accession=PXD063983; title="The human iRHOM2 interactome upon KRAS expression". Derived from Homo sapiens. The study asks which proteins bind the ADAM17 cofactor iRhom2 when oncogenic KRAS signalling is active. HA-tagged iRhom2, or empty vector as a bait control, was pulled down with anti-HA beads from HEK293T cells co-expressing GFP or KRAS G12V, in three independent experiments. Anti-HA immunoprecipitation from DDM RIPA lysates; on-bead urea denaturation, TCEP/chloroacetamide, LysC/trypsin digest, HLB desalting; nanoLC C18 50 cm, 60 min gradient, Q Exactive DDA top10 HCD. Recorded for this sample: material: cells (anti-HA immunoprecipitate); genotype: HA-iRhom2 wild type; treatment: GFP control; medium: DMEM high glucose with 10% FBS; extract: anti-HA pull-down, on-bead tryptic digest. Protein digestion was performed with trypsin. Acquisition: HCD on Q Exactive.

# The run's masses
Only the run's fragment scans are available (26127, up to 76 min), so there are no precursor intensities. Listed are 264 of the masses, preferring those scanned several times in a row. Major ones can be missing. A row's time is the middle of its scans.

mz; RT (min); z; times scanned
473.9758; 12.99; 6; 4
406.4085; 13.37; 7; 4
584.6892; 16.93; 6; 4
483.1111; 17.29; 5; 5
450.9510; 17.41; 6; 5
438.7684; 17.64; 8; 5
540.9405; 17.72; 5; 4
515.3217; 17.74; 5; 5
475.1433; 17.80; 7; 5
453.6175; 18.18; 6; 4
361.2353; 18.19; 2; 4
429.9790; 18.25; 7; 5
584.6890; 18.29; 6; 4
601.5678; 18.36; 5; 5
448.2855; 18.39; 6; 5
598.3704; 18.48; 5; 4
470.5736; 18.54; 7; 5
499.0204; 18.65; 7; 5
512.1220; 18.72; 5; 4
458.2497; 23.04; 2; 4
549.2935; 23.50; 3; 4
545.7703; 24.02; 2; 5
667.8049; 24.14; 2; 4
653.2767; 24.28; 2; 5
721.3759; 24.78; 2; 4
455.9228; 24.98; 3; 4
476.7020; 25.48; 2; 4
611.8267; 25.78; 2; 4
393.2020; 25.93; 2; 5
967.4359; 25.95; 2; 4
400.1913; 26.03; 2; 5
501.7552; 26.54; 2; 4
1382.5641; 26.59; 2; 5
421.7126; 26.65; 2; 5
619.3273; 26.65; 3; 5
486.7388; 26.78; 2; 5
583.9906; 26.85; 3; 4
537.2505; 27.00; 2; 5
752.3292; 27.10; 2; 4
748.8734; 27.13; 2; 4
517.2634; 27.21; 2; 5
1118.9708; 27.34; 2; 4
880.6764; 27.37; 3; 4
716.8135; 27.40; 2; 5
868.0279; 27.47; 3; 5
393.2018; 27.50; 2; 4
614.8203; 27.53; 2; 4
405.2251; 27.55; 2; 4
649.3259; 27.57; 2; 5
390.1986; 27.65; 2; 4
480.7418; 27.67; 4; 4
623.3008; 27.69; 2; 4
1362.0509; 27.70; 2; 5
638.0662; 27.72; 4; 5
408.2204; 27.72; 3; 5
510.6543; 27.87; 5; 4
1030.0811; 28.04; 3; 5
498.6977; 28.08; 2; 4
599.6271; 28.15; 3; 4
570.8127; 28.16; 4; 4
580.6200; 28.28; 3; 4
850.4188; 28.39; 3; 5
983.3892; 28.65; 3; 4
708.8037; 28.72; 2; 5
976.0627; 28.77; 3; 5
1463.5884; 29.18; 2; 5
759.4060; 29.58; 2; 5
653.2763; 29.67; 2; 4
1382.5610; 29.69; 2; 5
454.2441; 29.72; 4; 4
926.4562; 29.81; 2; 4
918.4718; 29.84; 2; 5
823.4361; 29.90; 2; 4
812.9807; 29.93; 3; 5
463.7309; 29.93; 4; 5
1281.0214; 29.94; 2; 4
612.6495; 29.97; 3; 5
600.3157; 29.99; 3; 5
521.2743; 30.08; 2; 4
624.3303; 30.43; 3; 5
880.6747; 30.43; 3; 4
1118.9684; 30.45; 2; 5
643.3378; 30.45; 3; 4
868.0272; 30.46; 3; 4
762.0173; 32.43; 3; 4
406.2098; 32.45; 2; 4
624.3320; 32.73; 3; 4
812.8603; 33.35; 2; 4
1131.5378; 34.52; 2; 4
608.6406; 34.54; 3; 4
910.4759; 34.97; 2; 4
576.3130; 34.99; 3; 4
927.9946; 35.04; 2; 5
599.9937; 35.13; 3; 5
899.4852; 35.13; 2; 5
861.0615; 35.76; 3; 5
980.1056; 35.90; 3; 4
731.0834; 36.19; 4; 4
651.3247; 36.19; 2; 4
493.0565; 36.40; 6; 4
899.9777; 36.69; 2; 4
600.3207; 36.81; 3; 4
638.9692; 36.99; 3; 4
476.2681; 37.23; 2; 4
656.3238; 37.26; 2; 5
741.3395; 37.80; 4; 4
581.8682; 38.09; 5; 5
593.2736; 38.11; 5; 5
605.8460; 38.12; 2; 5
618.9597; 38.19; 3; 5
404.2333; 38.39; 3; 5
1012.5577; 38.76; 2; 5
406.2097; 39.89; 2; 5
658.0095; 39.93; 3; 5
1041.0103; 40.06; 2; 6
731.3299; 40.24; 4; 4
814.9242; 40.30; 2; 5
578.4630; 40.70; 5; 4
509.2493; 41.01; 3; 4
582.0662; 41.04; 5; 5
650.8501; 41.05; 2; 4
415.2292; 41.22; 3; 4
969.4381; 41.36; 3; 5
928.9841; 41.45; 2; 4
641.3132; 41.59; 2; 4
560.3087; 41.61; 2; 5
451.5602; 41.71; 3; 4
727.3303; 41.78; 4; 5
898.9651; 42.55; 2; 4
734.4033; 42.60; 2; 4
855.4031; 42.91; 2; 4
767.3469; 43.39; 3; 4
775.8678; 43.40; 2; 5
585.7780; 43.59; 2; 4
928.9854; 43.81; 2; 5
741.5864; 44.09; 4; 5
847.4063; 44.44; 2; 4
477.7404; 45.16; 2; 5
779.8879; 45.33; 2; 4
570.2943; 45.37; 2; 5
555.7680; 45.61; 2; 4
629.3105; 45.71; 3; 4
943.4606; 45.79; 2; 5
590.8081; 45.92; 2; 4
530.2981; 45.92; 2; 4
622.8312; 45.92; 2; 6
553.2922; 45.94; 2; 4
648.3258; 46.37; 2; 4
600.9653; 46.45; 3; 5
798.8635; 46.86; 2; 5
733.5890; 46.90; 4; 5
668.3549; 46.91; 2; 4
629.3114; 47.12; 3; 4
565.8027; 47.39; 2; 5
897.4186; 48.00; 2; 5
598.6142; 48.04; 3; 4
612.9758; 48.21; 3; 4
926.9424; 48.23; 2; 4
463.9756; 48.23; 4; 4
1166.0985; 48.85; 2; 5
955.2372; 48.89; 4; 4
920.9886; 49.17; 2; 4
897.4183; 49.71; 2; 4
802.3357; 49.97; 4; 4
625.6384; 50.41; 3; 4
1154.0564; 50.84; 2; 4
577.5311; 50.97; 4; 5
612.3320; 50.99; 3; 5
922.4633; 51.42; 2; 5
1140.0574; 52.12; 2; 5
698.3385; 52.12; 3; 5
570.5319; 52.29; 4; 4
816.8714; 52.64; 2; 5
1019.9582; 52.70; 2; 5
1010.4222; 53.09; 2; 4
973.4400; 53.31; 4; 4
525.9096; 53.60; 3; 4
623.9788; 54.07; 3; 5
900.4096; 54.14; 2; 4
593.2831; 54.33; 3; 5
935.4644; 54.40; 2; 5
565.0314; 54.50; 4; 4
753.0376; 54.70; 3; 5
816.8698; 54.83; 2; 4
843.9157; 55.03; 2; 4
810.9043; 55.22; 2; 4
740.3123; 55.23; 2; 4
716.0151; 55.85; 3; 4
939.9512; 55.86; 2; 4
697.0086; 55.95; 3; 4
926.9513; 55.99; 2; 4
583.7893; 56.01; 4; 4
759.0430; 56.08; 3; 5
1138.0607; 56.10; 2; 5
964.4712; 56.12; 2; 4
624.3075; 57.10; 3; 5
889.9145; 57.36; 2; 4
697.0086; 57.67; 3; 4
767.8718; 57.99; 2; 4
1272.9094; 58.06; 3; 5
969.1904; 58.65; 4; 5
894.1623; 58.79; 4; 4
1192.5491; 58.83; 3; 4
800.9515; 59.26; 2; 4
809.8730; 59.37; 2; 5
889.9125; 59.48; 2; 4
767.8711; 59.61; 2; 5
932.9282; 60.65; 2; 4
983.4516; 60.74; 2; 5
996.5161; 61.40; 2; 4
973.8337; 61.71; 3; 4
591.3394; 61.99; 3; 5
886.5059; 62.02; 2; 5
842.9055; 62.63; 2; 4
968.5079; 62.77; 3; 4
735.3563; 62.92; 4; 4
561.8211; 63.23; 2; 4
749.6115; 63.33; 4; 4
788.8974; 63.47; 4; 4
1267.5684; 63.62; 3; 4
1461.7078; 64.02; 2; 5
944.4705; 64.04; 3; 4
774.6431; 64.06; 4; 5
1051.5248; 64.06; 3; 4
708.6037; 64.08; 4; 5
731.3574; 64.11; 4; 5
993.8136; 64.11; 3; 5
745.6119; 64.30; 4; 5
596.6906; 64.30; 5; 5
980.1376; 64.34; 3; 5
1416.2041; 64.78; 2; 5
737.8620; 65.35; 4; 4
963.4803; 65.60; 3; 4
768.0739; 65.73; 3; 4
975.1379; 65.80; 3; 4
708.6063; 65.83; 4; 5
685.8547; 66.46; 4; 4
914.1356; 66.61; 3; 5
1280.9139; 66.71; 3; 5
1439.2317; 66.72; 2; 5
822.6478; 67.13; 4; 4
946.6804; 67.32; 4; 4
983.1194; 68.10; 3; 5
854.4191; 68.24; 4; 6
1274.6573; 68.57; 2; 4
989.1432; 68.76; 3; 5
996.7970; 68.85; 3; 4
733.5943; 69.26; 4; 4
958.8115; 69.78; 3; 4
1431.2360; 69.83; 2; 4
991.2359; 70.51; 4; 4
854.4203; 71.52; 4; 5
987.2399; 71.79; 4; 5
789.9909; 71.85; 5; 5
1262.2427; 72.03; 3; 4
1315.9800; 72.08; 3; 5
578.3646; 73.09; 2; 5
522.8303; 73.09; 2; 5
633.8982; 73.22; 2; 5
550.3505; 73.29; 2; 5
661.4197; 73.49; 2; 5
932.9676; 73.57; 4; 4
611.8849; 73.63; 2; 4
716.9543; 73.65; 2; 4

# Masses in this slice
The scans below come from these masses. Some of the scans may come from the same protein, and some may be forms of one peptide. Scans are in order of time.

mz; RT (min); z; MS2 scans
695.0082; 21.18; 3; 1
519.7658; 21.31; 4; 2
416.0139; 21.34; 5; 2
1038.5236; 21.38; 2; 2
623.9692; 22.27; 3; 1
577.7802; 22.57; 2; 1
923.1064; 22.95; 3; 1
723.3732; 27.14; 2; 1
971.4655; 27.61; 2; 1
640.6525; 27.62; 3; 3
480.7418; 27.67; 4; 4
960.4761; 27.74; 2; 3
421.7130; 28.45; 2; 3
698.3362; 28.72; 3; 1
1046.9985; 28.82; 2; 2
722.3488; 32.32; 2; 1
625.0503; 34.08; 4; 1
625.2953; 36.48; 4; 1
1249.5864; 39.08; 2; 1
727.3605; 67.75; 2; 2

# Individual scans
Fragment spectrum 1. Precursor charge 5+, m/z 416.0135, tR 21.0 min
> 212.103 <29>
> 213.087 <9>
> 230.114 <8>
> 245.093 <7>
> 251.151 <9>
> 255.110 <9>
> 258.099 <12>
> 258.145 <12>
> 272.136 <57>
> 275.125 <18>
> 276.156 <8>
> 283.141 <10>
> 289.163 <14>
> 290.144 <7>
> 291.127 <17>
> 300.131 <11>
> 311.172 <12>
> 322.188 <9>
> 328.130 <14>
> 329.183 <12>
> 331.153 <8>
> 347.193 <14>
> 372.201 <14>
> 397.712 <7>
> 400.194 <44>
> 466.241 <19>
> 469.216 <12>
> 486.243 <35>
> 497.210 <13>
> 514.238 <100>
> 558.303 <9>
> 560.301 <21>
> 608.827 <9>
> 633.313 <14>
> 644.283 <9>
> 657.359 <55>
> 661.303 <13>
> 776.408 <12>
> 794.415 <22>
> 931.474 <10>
Leading candidate: RDQNFAGATAIHHPNVAEK
ID confidence: confident
Explained peaks:
int. PN	212.103
int. GAT	230.114
int. IH	251.151
b2-NH3	255.110
y2-H2O	258.145
b2	272.136
int. HH	275.125
y2	276.156
int. PNV	311.172
int. AIH	322.188
y6^2	329.183
b5^2	331.153
y3	347.193
a3	372.201
y7^2	397.712
b3	400.194
y8^2	466.241
a4	486.243
b4-NH3	497.210
b4	514.238
y10^2	558.303
y5	560.301
y11^2	608.827
a5	633.313
b5-NH3	644.283
y6	657.359
b5	661.303
y7-H2O	776.408
y7	794.415
y8	931.474

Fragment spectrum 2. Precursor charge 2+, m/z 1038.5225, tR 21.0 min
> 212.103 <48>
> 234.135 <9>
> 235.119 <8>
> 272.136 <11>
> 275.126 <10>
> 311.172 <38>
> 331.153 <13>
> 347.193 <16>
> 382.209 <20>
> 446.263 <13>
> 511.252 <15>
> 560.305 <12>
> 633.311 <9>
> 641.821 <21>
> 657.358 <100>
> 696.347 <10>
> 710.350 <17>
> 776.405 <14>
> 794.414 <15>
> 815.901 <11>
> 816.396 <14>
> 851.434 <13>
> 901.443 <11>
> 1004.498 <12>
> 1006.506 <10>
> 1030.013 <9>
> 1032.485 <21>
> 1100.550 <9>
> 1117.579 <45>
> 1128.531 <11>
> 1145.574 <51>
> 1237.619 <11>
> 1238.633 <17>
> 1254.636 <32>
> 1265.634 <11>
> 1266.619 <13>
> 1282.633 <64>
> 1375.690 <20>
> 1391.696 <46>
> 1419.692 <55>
The same neutral mass as scan 1, in a different charge state and at about the same time. Recurring here: scan 1's b2, y3, y5, y6 and y7.
Leading candidate: RDQNFAGATAIHHPNVAEK
ID confidence: probable
Explained peaks:
int. PN	212.103
int. HP	235.119
b2	272.136
int. HH	275.126
int. PNV	311.172
y3	347.193
int. PNVA	382.209
y4	446.263
int. PNVAE	511.252
y5	560.305
b12-NH3^2	633.311
b12^2	641.821
y6	657.358
b13^2	710.350
y7-H2O	776.405
y7	794.414
b15^2	815.901
b15^2+i	816.396
a10	1004.498
parent-NH3^2	1030.013
b10	1032.485
a11	1117.579
b11	1145.574
a12	1254.636
b12	1282.633
a13	1391.696
b13	1419.692

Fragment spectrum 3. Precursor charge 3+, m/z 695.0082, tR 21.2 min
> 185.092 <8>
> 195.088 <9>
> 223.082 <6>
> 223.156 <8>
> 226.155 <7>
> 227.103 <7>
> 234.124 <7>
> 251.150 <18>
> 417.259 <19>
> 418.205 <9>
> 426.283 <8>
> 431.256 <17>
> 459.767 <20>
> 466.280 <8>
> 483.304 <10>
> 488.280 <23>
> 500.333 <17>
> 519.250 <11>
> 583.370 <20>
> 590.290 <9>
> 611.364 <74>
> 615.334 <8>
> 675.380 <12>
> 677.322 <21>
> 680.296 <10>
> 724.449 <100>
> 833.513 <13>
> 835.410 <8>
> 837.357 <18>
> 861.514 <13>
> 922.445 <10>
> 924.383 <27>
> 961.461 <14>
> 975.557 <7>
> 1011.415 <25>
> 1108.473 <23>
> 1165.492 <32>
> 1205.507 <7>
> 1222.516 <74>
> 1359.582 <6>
Leading candidate: [+57.0215]-RVLGQLHGGPSSC[+57.0215]SATGADR
ID confidence: likely
Explained peaks:
int. PS	185.092
int. HG	195.088
int. LH-CO	223.156
int. LH	251.150
y4	418.205
b3	426.283
b7^2	431.256
b8^2	459.767
b4-NH3	466.280
b4	483.304
b9^2	488.280
y5	519.250
a5	583.370
y6	590.290
b5	611.364
y7	677.322
y14^2	680.296
b6	724.449
a7	833.513
y8	837.357
b7	861.514
y9	924.383
b9	975.557
y10	1011.415
y11	1108.473
y12	1165.492
y13	1222.516
y14	1359.582

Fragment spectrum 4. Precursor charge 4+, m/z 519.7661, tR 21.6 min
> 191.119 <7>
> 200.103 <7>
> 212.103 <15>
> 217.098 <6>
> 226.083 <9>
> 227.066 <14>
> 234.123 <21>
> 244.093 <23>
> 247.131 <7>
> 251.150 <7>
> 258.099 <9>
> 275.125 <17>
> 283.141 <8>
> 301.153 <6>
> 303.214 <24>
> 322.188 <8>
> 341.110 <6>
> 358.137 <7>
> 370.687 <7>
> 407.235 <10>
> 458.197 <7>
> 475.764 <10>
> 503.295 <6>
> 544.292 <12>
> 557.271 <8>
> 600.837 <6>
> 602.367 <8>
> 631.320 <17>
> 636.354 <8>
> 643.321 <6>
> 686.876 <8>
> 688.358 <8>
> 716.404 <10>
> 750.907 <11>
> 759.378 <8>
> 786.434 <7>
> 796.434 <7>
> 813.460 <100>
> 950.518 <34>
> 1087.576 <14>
Leading candidate: DQNFAGATAIHHPNVAEKR
ID confidence: confident
Explained peaks:
int. AGA	200.103
int. PN	212.103
b2-H2O	226.083
b2-NH3	227.066
b2	244.093
int. HH-CO	247.131
int. IH	251.150
int. HH	275.125
int. AGAT	301.153
y2	303.214
int. AIH	322.188
b3-NH3	341.110
b3	358.137
y7^2	407.235
y8^2	475.764
y4	503.295
y9^2	544.292
y10^2	600.837
y5	602.367
y11^2	636.354
y12^2	686.876
y6	716.404
y14^2	750.907
y15^2	786.434
y7-NH3	796.434
y7	813.460
y8	950.518
y9	1087.576

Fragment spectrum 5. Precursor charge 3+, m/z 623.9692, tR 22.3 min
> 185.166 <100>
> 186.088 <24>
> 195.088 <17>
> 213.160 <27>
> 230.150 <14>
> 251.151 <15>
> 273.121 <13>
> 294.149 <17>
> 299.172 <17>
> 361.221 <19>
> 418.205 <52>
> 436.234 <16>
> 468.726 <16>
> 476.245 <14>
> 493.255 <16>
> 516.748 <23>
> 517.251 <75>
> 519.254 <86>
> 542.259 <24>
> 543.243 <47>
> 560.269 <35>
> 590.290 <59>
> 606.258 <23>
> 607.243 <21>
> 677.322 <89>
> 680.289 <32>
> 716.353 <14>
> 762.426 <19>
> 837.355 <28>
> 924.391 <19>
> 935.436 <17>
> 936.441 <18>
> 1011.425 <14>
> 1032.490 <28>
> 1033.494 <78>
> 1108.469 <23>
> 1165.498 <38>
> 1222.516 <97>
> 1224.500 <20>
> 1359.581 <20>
Leading candidate: VLGQLHGGPSSC[+57.0215]SATGADR
ID confidence: confident
Explained peaks:
a2	185.166
int. GQ	186.088
int. HG	195.088
b2	213.160
int. LH	251.151
y2-NH3	273.121
int. LGQ	299.172
y4	418.205
int. GQLH	436.234
y5	519.254
y6	590.290
y7	677.322
y14^2	680.289
b8	762.426
y8	837.355
y9	924.391
y10	1011.425
y11	1108.469
y12	1165.498
y13	1222.516
y14	1359.581

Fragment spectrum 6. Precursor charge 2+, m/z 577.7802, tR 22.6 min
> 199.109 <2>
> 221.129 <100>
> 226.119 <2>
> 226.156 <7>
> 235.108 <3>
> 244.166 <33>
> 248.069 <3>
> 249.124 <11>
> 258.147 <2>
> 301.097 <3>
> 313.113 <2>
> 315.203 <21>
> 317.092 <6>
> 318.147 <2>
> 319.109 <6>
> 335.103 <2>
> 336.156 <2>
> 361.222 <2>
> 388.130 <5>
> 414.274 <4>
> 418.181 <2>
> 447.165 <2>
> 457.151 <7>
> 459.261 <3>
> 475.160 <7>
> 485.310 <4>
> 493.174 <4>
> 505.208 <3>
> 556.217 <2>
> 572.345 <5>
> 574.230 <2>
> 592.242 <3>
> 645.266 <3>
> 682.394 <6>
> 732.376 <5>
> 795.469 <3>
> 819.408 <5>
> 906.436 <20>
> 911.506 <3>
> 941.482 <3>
Leading candidate: TFSSC[+57.0215]SAVAPK
ID confidence: confident
Explained peaks:
a2	221.129
y2-H2O	226.156
int. FS	235.108
y2	244.166
int. SC[+57.0215]	248.069
b2	249.124
int. SAV	258.147
int. C[+57.0215]SA-H2O	301.097
y3	315.203
int. SSC[+57.0215]-H2O	317.092
b3-H2O	318.147
int. C[+57.0215]SA	319.109
int. SSC[+57.0215]	335.103
b3	336.156
y4	414.274
y5	485.310
y6	572.345
y7	732.376
y8	819.408
y9	906.436

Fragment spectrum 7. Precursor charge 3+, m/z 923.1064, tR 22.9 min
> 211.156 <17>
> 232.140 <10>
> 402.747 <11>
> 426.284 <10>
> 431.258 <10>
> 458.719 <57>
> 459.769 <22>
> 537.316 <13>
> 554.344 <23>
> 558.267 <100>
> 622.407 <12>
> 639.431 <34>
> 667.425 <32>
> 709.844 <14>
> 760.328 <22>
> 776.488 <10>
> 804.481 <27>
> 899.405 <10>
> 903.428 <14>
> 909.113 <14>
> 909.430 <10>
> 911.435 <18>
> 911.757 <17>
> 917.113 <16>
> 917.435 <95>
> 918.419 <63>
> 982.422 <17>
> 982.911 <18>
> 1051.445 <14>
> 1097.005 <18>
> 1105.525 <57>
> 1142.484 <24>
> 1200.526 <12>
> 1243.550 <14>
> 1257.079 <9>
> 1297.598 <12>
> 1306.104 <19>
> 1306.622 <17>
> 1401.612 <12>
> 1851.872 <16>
Leading candidate: RVLGQLHGGPSSC[+57.0215]SATGADRSDYYGR
ID confidence: probable
Explained peaks:
y2	232.140
b7^2	402.747
b4	426.284
b8^2	431.258
y7^2	458.719
b9^2	459.769
b5-NH3	537.316
b5	554.344
y4	558.267
a6	639.431
b6	667.425
y6	760.328
a7	776.488
b7	804.481
y7-NH3	899.405
parent-H2O^3	917.113
parent-NH3^3	917.435
y19^2	982.422
b22-NH3^2	1097.005
b22^2	1105.525
y10-NH3	1142.484
y11-NH3	1243.550
y25-NH3^2	1297.598
y25^2	1306.104
y13-NH3	1401.612
b19	1851.872

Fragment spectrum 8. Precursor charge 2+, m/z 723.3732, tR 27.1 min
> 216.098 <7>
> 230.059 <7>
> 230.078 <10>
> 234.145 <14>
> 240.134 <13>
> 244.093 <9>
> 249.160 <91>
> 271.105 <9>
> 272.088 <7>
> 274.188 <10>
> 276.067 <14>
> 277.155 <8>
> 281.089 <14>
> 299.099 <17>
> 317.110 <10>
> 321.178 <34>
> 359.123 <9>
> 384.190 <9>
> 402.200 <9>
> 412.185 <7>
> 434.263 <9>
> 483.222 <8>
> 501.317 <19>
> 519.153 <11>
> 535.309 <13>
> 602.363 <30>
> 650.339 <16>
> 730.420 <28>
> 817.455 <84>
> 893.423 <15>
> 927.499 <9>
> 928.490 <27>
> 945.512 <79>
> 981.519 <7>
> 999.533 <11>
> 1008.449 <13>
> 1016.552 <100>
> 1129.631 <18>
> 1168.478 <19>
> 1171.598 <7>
Leading candidate: GDGSLAQSQTGAVVR
ID confidence: confident
Explained peaks:
int. QS	216.098
b3	230.078
y2	274.188
b4-H2O	299.099
b4	317.110
b5-H2O	412.185
b6-H2O	483.222
y5	501.317
y6	602.363
y7	730.420
y8	817.455
y9-H2O	927.499
y9-NH3	928.490
y9	945.512
y10-NH3	999.533
y10	1016.552
y11	1129.631

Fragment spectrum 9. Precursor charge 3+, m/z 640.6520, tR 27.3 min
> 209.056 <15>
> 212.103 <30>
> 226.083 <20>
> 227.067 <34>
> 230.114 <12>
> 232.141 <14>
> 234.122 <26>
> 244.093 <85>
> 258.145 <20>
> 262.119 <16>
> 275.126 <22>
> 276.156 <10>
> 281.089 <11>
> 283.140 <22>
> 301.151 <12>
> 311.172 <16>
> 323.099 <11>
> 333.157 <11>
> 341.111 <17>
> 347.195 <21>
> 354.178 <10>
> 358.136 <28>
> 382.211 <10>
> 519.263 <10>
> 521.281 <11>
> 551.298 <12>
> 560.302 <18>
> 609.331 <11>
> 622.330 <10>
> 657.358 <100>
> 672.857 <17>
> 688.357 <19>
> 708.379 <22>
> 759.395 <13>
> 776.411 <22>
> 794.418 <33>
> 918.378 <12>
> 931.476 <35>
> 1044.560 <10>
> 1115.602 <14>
Compared with scan 2, the neutral mass is about 156.10 Da lighter. Recurring here: scan 2's y3, y5, y6 and y7.
Leading candidate: DQNFAGATAIHHPNVAEK
ID confidence: confident
Explained peaks:
int. PN	212.103
b2-H2O	226.083
b2-NH3	227.067
int. GAT	230.114
int. NF-CO	234.122
b2	244.093
y2-H2O	258.145
int. NF	262.119
int. HH	275.126
y2	276.156
int. AGAT	301.151
int. PNV	311.172
int. NFA	333.157
b3-NH3	341.111
y3	347.195
b3	358.136
int. PNVA	382.211
y5	560.302
y6	657.358
y13^2	672.857
y14^2	708.379
y7-H2O	776.411
y7	794.418
y8	931.476
y9	1044.560
y10	1115.602

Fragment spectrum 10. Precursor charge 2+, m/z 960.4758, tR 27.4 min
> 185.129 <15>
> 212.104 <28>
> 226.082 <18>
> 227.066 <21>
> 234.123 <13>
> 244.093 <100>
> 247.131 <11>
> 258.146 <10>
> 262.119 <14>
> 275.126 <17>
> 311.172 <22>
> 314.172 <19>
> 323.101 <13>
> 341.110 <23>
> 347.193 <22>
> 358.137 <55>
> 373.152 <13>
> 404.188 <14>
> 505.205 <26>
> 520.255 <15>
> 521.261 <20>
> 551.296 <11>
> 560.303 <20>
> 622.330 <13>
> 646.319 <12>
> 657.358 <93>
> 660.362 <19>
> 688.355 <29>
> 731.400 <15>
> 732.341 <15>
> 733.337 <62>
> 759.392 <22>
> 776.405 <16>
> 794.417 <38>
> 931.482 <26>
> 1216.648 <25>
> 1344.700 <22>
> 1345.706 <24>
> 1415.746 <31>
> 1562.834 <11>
The same neutral mass as scan 9, at another charge and at about the same time. Shared peaks include scan 9's b2, b3, y3, y5, y6, y7 and y8.
Leading candidate: DQNFAGATAIHHPNVAEK
ID confidence: confident
Explained peaks:
int. AI	185.129
int. PN	212.104
b2-H2O	226.082
b2-NH3	227.066
int. NF-CO	234.123
b2	244.093
int. HH-CO	247.131
y2-H2O	258.146
int. NF	262.119
int. HH	275.126
int. PNV	311.172
b3-NH3	341.110
y3	347.193
b3	358.137
b4	505.205
y5	560.303
y6	657.358
y7-H2O	776.405
y7	794.417
y8	931.482
y11	1216.648
y13	1344.700
y13+i	1345.706
y14	1415.746

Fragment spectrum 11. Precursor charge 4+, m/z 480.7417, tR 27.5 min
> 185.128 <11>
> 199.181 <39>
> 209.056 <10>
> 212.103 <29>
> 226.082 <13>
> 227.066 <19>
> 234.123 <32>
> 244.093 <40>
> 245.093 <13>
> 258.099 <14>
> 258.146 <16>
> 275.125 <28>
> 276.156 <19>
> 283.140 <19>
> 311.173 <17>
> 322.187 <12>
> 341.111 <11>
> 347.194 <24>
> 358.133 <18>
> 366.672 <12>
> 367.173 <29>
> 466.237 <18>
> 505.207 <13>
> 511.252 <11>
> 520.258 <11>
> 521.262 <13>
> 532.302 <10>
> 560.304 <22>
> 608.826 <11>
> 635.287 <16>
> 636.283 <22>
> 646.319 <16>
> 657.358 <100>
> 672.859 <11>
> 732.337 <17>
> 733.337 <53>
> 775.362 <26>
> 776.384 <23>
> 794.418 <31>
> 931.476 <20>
The same neutral mass as scan 10, at another charge and at about the same time. The peaks in common include that scan's b2, b3, b4, y3, y5, y6, y7 and y8.
Leading candidate: DQNFAGATAIHHPNVAEK
ID confidence: confident
Explained peaks:
int. AI	185.128
int. PN	212.103
b2-H2O	226.082
b2-NH3	227.066
b2	244.093
y2-H2O	258.146
int. HH	275.125
y2	276.156
int. PNV	311.173
int. AIH	322.187
b3-NH3	341.111
y3	347.194
b3	358.133
y8^2	466.237
b4	505.207
int. PNVAE	511.252
y5	560.304
y11^2	608.826
y6	657.358
y13^2	672.859
y7	794.418
y8	931.476

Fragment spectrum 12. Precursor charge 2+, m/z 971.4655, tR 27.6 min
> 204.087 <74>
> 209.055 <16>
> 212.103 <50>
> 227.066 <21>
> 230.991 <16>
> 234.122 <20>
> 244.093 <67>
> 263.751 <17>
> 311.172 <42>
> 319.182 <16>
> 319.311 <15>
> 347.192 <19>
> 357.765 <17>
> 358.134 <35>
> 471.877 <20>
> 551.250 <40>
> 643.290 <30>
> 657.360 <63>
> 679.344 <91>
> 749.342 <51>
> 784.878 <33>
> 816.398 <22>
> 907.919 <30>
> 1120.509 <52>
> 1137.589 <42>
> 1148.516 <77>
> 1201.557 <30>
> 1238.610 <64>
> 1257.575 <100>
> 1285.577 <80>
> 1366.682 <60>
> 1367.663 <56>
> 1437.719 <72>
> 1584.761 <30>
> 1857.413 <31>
Leading candidate: no peptide assigned

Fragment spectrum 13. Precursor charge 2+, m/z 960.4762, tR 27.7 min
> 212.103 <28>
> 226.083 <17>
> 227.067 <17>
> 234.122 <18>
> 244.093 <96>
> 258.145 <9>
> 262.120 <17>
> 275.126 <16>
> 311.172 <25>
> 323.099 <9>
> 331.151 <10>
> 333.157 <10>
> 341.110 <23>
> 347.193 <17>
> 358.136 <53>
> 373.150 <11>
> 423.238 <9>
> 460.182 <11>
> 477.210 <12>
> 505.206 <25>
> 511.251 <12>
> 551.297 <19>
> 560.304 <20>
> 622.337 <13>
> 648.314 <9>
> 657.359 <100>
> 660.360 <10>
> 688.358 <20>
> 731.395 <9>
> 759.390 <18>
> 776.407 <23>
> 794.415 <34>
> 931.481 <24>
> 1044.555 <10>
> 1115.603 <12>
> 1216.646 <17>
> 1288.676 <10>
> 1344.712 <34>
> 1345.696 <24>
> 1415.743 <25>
Same neutral mass as scan 11, at another charge and at about the same time. Shared peaks include that scan's b2, b3, b4, y3, y5, y6, y7 and y8.
Leading candidate: DQNFAGATAIHHPNVAEK
ID confidence: confident
Explained peaks:
int. PN	212.103
b2-H2O	226.083
b2-NH3	227.067
int. NF-CO	234.122
b2	244.093
y2-H2O	258.145
int. NF	262.120
int. HH	275.126
int. PNV	311.172
int. NFA	333.157
b3-NH3	341.110
y3	347.193
b3	358.136
int. TAIH	423.238
a4	477.210
b4	505.206
int. PNVAE	511.251
y5	560.304
y6	657.359
y7-H2O	776.407
y7	794.415
y8	931.481
y9	1044.555
y10	1115.603
y11	1216.646
y13	1344.712
y14	1415.743

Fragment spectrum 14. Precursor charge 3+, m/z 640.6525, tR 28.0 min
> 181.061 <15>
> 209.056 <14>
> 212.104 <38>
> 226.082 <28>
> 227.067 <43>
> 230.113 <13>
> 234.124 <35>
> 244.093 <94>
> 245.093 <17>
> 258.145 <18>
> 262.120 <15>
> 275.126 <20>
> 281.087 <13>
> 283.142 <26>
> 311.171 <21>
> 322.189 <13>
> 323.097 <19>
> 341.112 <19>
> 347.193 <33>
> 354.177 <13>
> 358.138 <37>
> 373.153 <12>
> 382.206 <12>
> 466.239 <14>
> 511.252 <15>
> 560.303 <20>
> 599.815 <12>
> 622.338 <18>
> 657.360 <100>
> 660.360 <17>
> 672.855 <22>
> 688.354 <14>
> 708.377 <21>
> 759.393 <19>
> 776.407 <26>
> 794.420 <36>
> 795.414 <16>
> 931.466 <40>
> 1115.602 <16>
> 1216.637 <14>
The same neutral mass as scan 10, in a different charge state. The peaks in common include that scan's b2, b3, y3, y5, y6, y7, y8 and y11.
Leading candidate: DQNFAGATAIHHPNVAEK
ID confidence: confident
Explained peaks:
int. PN	212.104
b2-H2O	226.082
b2-NH3	227.067
int. GAT	230.113
int. NF-CO	234.124
b2	244.093
y2-H2O	258.145
int. NF	262.120
int. HH	275.126
int. PNV	311.171
int. AIH	322.189
b3-NH3	341.112
y3	347.193
b3	358.138
int. PNVA	382.206
y8^2	466.239
int. PNVAE	511.252
y5	560.303
y11-H2O^2	599.815
y6	657.360
y13^2	672.855
y14^2	708.377
y7-H2O	776.407
y7	794.420
y8	931.466
y10	1115.602
y11	1216.637

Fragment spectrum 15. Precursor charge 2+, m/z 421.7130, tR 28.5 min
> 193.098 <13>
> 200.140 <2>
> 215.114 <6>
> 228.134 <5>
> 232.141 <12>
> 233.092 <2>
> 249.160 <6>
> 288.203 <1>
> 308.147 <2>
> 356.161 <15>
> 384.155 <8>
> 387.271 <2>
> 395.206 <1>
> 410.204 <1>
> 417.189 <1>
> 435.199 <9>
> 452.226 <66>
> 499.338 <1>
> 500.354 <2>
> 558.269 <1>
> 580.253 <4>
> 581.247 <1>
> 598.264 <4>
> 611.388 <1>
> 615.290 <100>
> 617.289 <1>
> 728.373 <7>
Leading candidate: none found

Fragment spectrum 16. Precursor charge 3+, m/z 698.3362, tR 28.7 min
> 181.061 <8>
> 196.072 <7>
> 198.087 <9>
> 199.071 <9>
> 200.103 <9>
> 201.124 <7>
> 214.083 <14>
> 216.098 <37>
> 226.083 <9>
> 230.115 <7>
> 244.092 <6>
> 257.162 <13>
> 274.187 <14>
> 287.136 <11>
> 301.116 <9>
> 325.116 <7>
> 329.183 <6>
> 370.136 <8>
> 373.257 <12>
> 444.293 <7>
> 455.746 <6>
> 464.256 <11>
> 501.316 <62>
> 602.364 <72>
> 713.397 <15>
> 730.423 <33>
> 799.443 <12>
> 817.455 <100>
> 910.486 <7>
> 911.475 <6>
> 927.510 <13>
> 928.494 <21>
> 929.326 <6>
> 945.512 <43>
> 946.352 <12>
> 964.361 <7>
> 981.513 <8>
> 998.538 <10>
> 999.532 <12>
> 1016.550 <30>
Relative to scan 8, the neutral mass is about 647.25 Da heavier. Shared peaks include scan 8's y2, y5, y6, y7, y8, y9 and y10. Shifted by that mass: scan 8's b4 to 964.361 (b12 here).
Leading candidate: GSSSSGANGDGSLAQSQTGAVVR
ID confidence: probable
Explained peaks:
int. QS-H2O	198.087
int. AQ	200.103
int. SL	201.124
b3-H2O	214.083
int. QS	216.098
int. QT	230.115
y2-NH3	257.162
y2	274.187
int. AQS	287.136
b4-H2O	301.116
int. GSLA	329.183
y3	373.257
y4	444.293
y9-H2O^2	464.256
y5	501.316
y6	602.364
y7-NH3	713.397
y7	730.423
y8-H2O	799.443
y8	817.455
y9-H2O	927.510
y9-NH3	928.494
y9	945.512
b12-H2O	946.352
b12	964.361
y10-H2O	998.538
y10-NH3	999.532
y10	1016.550

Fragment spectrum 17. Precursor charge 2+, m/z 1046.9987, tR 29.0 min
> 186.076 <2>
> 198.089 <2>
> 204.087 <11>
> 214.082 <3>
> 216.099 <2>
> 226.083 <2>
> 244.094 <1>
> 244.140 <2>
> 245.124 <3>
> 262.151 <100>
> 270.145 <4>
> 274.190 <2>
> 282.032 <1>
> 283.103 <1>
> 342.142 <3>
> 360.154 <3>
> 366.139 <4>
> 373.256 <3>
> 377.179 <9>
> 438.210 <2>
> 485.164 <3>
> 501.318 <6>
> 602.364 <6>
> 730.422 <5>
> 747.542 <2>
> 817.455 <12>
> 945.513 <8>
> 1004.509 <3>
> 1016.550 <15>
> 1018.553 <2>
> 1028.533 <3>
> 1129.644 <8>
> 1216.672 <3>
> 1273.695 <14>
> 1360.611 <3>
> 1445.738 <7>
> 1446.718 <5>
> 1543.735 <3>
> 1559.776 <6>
The same neutral mass as scan 16, in a different charge state and at about the same time. The peaks in common include scan 16's y2, y3, y5, y6, y7, y8, y9 and y10.
Leading candidate: GSSSSGANGDGSLAQSQTGAVVR
ID confidence: confident
Explained peaks:
int. SGA-H2O	198.089
b3-H2O	214.082
int. SGA	216.099
y2	274.190
y3	373.256
y5	501.318
y6	602.364
y7	730.422
y8	817.455
y9	945.513
y10	1016.550
y11	1129.644
y12	1216.672
y13	1273.695
y15	1445.738
y16	1559.776

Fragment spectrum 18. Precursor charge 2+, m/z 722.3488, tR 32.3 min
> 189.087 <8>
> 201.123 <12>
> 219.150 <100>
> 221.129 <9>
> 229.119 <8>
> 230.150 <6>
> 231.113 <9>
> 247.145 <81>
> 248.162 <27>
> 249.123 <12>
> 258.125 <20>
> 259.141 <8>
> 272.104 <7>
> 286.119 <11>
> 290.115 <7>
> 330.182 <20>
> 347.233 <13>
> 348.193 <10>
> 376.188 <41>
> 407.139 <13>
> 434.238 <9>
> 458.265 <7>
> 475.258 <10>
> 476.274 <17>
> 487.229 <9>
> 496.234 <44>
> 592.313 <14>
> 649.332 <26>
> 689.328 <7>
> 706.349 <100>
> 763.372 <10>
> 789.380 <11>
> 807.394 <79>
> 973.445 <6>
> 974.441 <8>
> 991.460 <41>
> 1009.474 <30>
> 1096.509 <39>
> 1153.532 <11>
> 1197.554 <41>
Leading candidate: VFTSW[+15.9949]TGGGTSATR
ID confidence: probable
Explained peaks:
int. TS	189.087
a2	219.150
int. FT-CO	221.129
int. FT-H2O	231.113
b2	247.145
int. FT	249.123
y2-NH3	259.141
int. SW[+15.9949]-H2O	272.104
int. SW[+15.9949]	290.115
b3-H2O	330.182
b3	348.193
y4	434.238
y10-H2O^2	496.234
y6	592.313
y7	649.332
y8-NH3	689.328
y8	706.349
y9-H2O	789.380
y9	807.394
y10-H2O	991.460
y10	1009.474
y11	1096.509
y12	1197.554

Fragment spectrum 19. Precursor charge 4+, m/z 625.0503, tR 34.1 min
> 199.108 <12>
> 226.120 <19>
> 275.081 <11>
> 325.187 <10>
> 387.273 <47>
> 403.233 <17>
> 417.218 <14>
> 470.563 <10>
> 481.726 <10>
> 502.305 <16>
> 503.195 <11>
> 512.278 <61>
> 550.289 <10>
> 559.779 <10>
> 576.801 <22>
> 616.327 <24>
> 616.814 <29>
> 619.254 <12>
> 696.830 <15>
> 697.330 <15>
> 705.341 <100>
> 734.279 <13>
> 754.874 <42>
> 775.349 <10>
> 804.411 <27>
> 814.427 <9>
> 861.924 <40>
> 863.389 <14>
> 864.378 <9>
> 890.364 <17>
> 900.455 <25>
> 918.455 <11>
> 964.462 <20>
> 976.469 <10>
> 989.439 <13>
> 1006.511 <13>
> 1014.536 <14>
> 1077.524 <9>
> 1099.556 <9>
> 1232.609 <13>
Leading candidate: GVSGSC[+57.0215]NIDVVC[+57.0215]PEGNGHRDVIR
ID confidence: probable
Explained peaks:
b3-H2O	226.120
int. C[+57.0215]N	275.081
y3	387.273
y11^3	417.218
y12^3	470.563
y4	502.305
int. C[+57.0215]NID	503.195
y9^2	512.278
y10^2	576.801
y11-NH3^2	616.814
y12-NH3^2	696.830
y12-NH3^2+i	697.330
y12^2	705.341
y13^2	754.874
b8	775.349
y14^2	804.411
y15^2	861.924
b9	890.364
b10	989.439
y11-NH3	1232.609

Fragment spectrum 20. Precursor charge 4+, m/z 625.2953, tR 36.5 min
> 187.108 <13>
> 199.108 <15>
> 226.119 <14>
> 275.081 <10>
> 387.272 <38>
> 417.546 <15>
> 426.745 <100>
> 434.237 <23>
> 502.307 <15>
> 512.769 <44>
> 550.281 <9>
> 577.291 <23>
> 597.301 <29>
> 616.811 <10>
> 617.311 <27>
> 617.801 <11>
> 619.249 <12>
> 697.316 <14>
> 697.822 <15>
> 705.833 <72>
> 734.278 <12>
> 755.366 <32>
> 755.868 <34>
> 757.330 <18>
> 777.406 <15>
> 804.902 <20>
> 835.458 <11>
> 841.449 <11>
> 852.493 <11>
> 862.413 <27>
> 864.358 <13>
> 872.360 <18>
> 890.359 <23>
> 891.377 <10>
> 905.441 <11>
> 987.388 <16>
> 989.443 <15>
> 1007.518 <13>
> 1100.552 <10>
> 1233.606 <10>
Against scan 19, the neutral mass is about 0.98 Da heavier. Recurring here: scan 19's b10 and y3. Shifted by that mass, divided by the ion's charge: scan 19's y9^2 to 512.769, y10^2 to 577.291, y11^3 to 417.546, y12^2 to 705.833, y13^2 to 755.366.
Leading candidate: GVSGSC[+57.0215]NIDVVC[+57.0215]PEGN[+0.9840]GHRDVIR
ID confidence: probable
Explained peaks:
int. VS	187.108
b3-H2O	226.119
int. C[+57.0215]N	275.081
y3	387.272
y11^3	417.546
y7^2	426.745
y9^2	512.769
y10^2	577.291
y11-H2O^2	616.811
y12-NH3^2	697.316
y12-NH3^2+i	697.822
y12^2	705.833
y13^2	755.366
y13^2+i	755.868
b8-H2O	757.330
y14^2	804.902
y7-NH3	835.458
y15^2	862.413
b9-H2O	872.360
b10	989.443
y11-NH3	1233.606

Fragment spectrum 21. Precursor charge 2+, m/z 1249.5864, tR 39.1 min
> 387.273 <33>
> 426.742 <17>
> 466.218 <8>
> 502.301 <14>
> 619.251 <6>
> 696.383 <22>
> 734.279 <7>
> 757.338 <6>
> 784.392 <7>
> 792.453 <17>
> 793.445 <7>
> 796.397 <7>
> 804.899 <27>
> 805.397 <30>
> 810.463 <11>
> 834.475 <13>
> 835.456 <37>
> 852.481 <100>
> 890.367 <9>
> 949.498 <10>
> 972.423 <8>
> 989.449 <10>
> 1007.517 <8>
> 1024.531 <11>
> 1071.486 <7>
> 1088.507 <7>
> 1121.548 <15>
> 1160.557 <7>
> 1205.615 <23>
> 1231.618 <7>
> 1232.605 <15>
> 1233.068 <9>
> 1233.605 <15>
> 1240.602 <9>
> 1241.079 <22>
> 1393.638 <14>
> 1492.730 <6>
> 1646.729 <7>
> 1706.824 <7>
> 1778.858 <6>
Same neutral mass as scan 20, at another charge, but 3 min later. Recurring here: scan 20's b10, y3 and y14^2.
Leading candidate: GVSGSC[+57.0215]NIDVVC[+57.0215]PEGN[+0.9840]GHRDVIR
ID confidence: probable
Explained peaks:
y3	387.273
int. N[+0.9840]GHR	466.218
y4	502.301
b8-H2O	757.338
y14-NH3^2	796.397
y14^2	804.899
y14^2+i	805.397
y7-H2O	834.475
y7-NH3	835.456
y7	852.481
b9	890.367
y8-H2O	949.498
b10-NH3	972.423
b10	989.449
y9-NH3	1007.517
y9	1024.531
b11-NH3	1071.486
b11	1088.507
y11-H2O	1232.605
y11-NH3	1233.605
parent-NH3^2	1241.079
y12-NH3	1393.638

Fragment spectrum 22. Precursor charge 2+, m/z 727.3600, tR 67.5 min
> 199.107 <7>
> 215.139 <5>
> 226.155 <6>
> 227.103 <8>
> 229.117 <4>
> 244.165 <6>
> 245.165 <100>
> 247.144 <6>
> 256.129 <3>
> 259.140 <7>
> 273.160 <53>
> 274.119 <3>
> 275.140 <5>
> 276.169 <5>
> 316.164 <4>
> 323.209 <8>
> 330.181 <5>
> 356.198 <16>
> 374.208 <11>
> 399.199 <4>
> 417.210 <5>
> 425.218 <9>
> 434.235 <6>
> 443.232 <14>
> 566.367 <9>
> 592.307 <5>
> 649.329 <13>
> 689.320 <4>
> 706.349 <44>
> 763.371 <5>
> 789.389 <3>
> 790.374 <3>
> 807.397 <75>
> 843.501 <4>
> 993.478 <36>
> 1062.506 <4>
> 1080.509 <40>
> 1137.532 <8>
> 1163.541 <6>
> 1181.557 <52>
Compared with scan 18, this peptide measures about 10.02 Da heavier. Recurring here: that scan's y4, y6, y7, y8 and y9.
Leading candidate: [+26.0157]-VFTSWTGGGTSATR
ID confidence: likely
Explained peaks:
a2	245.165
y2-NH3	259.140
b2	273.160
int. SW	274.119
y2	276.169
y7-H2O^2	316.164
y3-NH3	330.181
b3-H2O	356.198
b3	374.208
y4-NH3	417.210
y4	434.235
b4-H2O	443.232
y6	592.307
y7	649.329
y8-NH3	689.320
y8	706.349
y9-H2O	789.389
y9-NH3	790.374
y9	807.397
y10	993.478
y11-H2O	1062.506
y11	1080.509
y12-H2O	1163.541
y12	1181.557

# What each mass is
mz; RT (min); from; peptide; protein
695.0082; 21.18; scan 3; [+57.0215]-RVLGQLHGGPSSC[+57.0215]SATGADR (uncertain); Lysyl endopeptidase (Q7M135) of Lysobacter enzymogenes, a contaminant, if the peptide is right
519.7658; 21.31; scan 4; DQNFAGATAIHHPNVAEKR; Lysyl endopeptidase (Q7M135) of Lysobacter enzymogenes, a contaminant
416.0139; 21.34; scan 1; RDQNFAGATAIHHPNVAEK; Lysyl endopeptidase (Q7M135) of Lysobacter enzymogenes, a contaminant
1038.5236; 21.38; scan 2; RDQNFAGATAIHHPNVAEK; Lysyl endopeptidase (Q7M135) of Lysobacter enzymogenes, a contaminant
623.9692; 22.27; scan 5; VLGQLHGGPSSC[+57.0215]SATGADR; Lysyl endopeptidase (Q7M135) of Lysobacter enzymogenes, a contaminant
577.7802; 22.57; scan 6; TFSSC[+57.0215]SAVAPK; -
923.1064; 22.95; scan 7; RVLGQLHGGPSSC[+57.0215]SATGADRSDYYGR; Lysyl endopeptidase (Q7M135) of Lysobacter enzymogenes, a contaminant
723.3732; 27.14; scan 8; GDGSLAQSQTGAVVR; Lysyl endopeptidase (Q7M135) of Lysobacter enzymogenes, a contaminant
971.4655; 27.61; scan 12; no label; -
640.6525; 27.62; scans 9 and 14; DQNFAGATAIHHPNVAEK; Lysyl endopeptidase (Q7M135) of Lysobacter enzymogenes, a contaminant
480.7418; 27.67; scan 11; DQNFAGATAIHHPNVAEK; Lysyl endopeptidase (Q7M135) of Lysobacter enzymogenes, a contaminant
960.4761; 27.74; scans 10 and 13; DQNFAGATAIHHPNVAEK; Lysyl endopeptidase (Q7M135) of Lysobacter enzymogenes, a contaminant
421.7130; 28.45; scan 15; no label; -
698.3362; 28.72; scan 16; GSSSSGANGDGSLAQSQTGAVVR; Lysyl endopeptidase (Q7M135) of Lysobacter enzymogenes, a contaminant
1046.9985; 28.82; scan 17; GSSSSGANGDGSLAQSQTGAVVR; Lysyl endopeptidase (Q7M135) of Lysobacter enzymogenes, a contaminant
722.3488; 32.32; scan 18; VFTSW[+15.9949]TGGGTSATR; Lysyl endopeptidase (Q7M135) of Lysobacter enzymogenes, a contaminant
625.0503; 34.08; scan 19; GVSGSC[+57.0215]NIDVVC[+57.0215]PEGNGHRDVIR; Lysyl endopeptidase (Q7M135) of Lysobacter enzymogenes, a contaminant
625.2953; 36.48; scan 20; GVSGSC[+57.0215]NIDVVC[+57.0215]PEGN[+0.9840]GHRDVIR; Lysyl endopeptidase (Q7M135) of Lysobacter enzymogenes, a contaminant
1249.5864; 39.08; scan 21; GVSGSC[+57.0215]NIDVVC[+57.0215]PEGN[+0.9840]GHRDVIR; Lysyl endopeptidase (Q7M135) of Lysobacter enzymogenes, a contaminant
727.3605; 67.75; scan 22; [+26.0157]-VFTSWTGGGTSATR (uncertain); Lysyl endopeptidase (Q7M135) of Lysobacter enzymogenes, a contaminant, if the peptide is right

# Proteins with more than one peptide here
- Scans 1, 2, 4, 5, 7, 8, 9, 10, 11, 13, 14, 16, 17, 18, 19, 20 and 21: 9 peptides of Lysyl endopeptidase (Q7M135, Lysobacter enzymogenes), a common contaminant. These scans cover residues 1-23, 84-106, 137-156 and 204-243 of its 269 residues. Scans 3 and 22 may belong here too.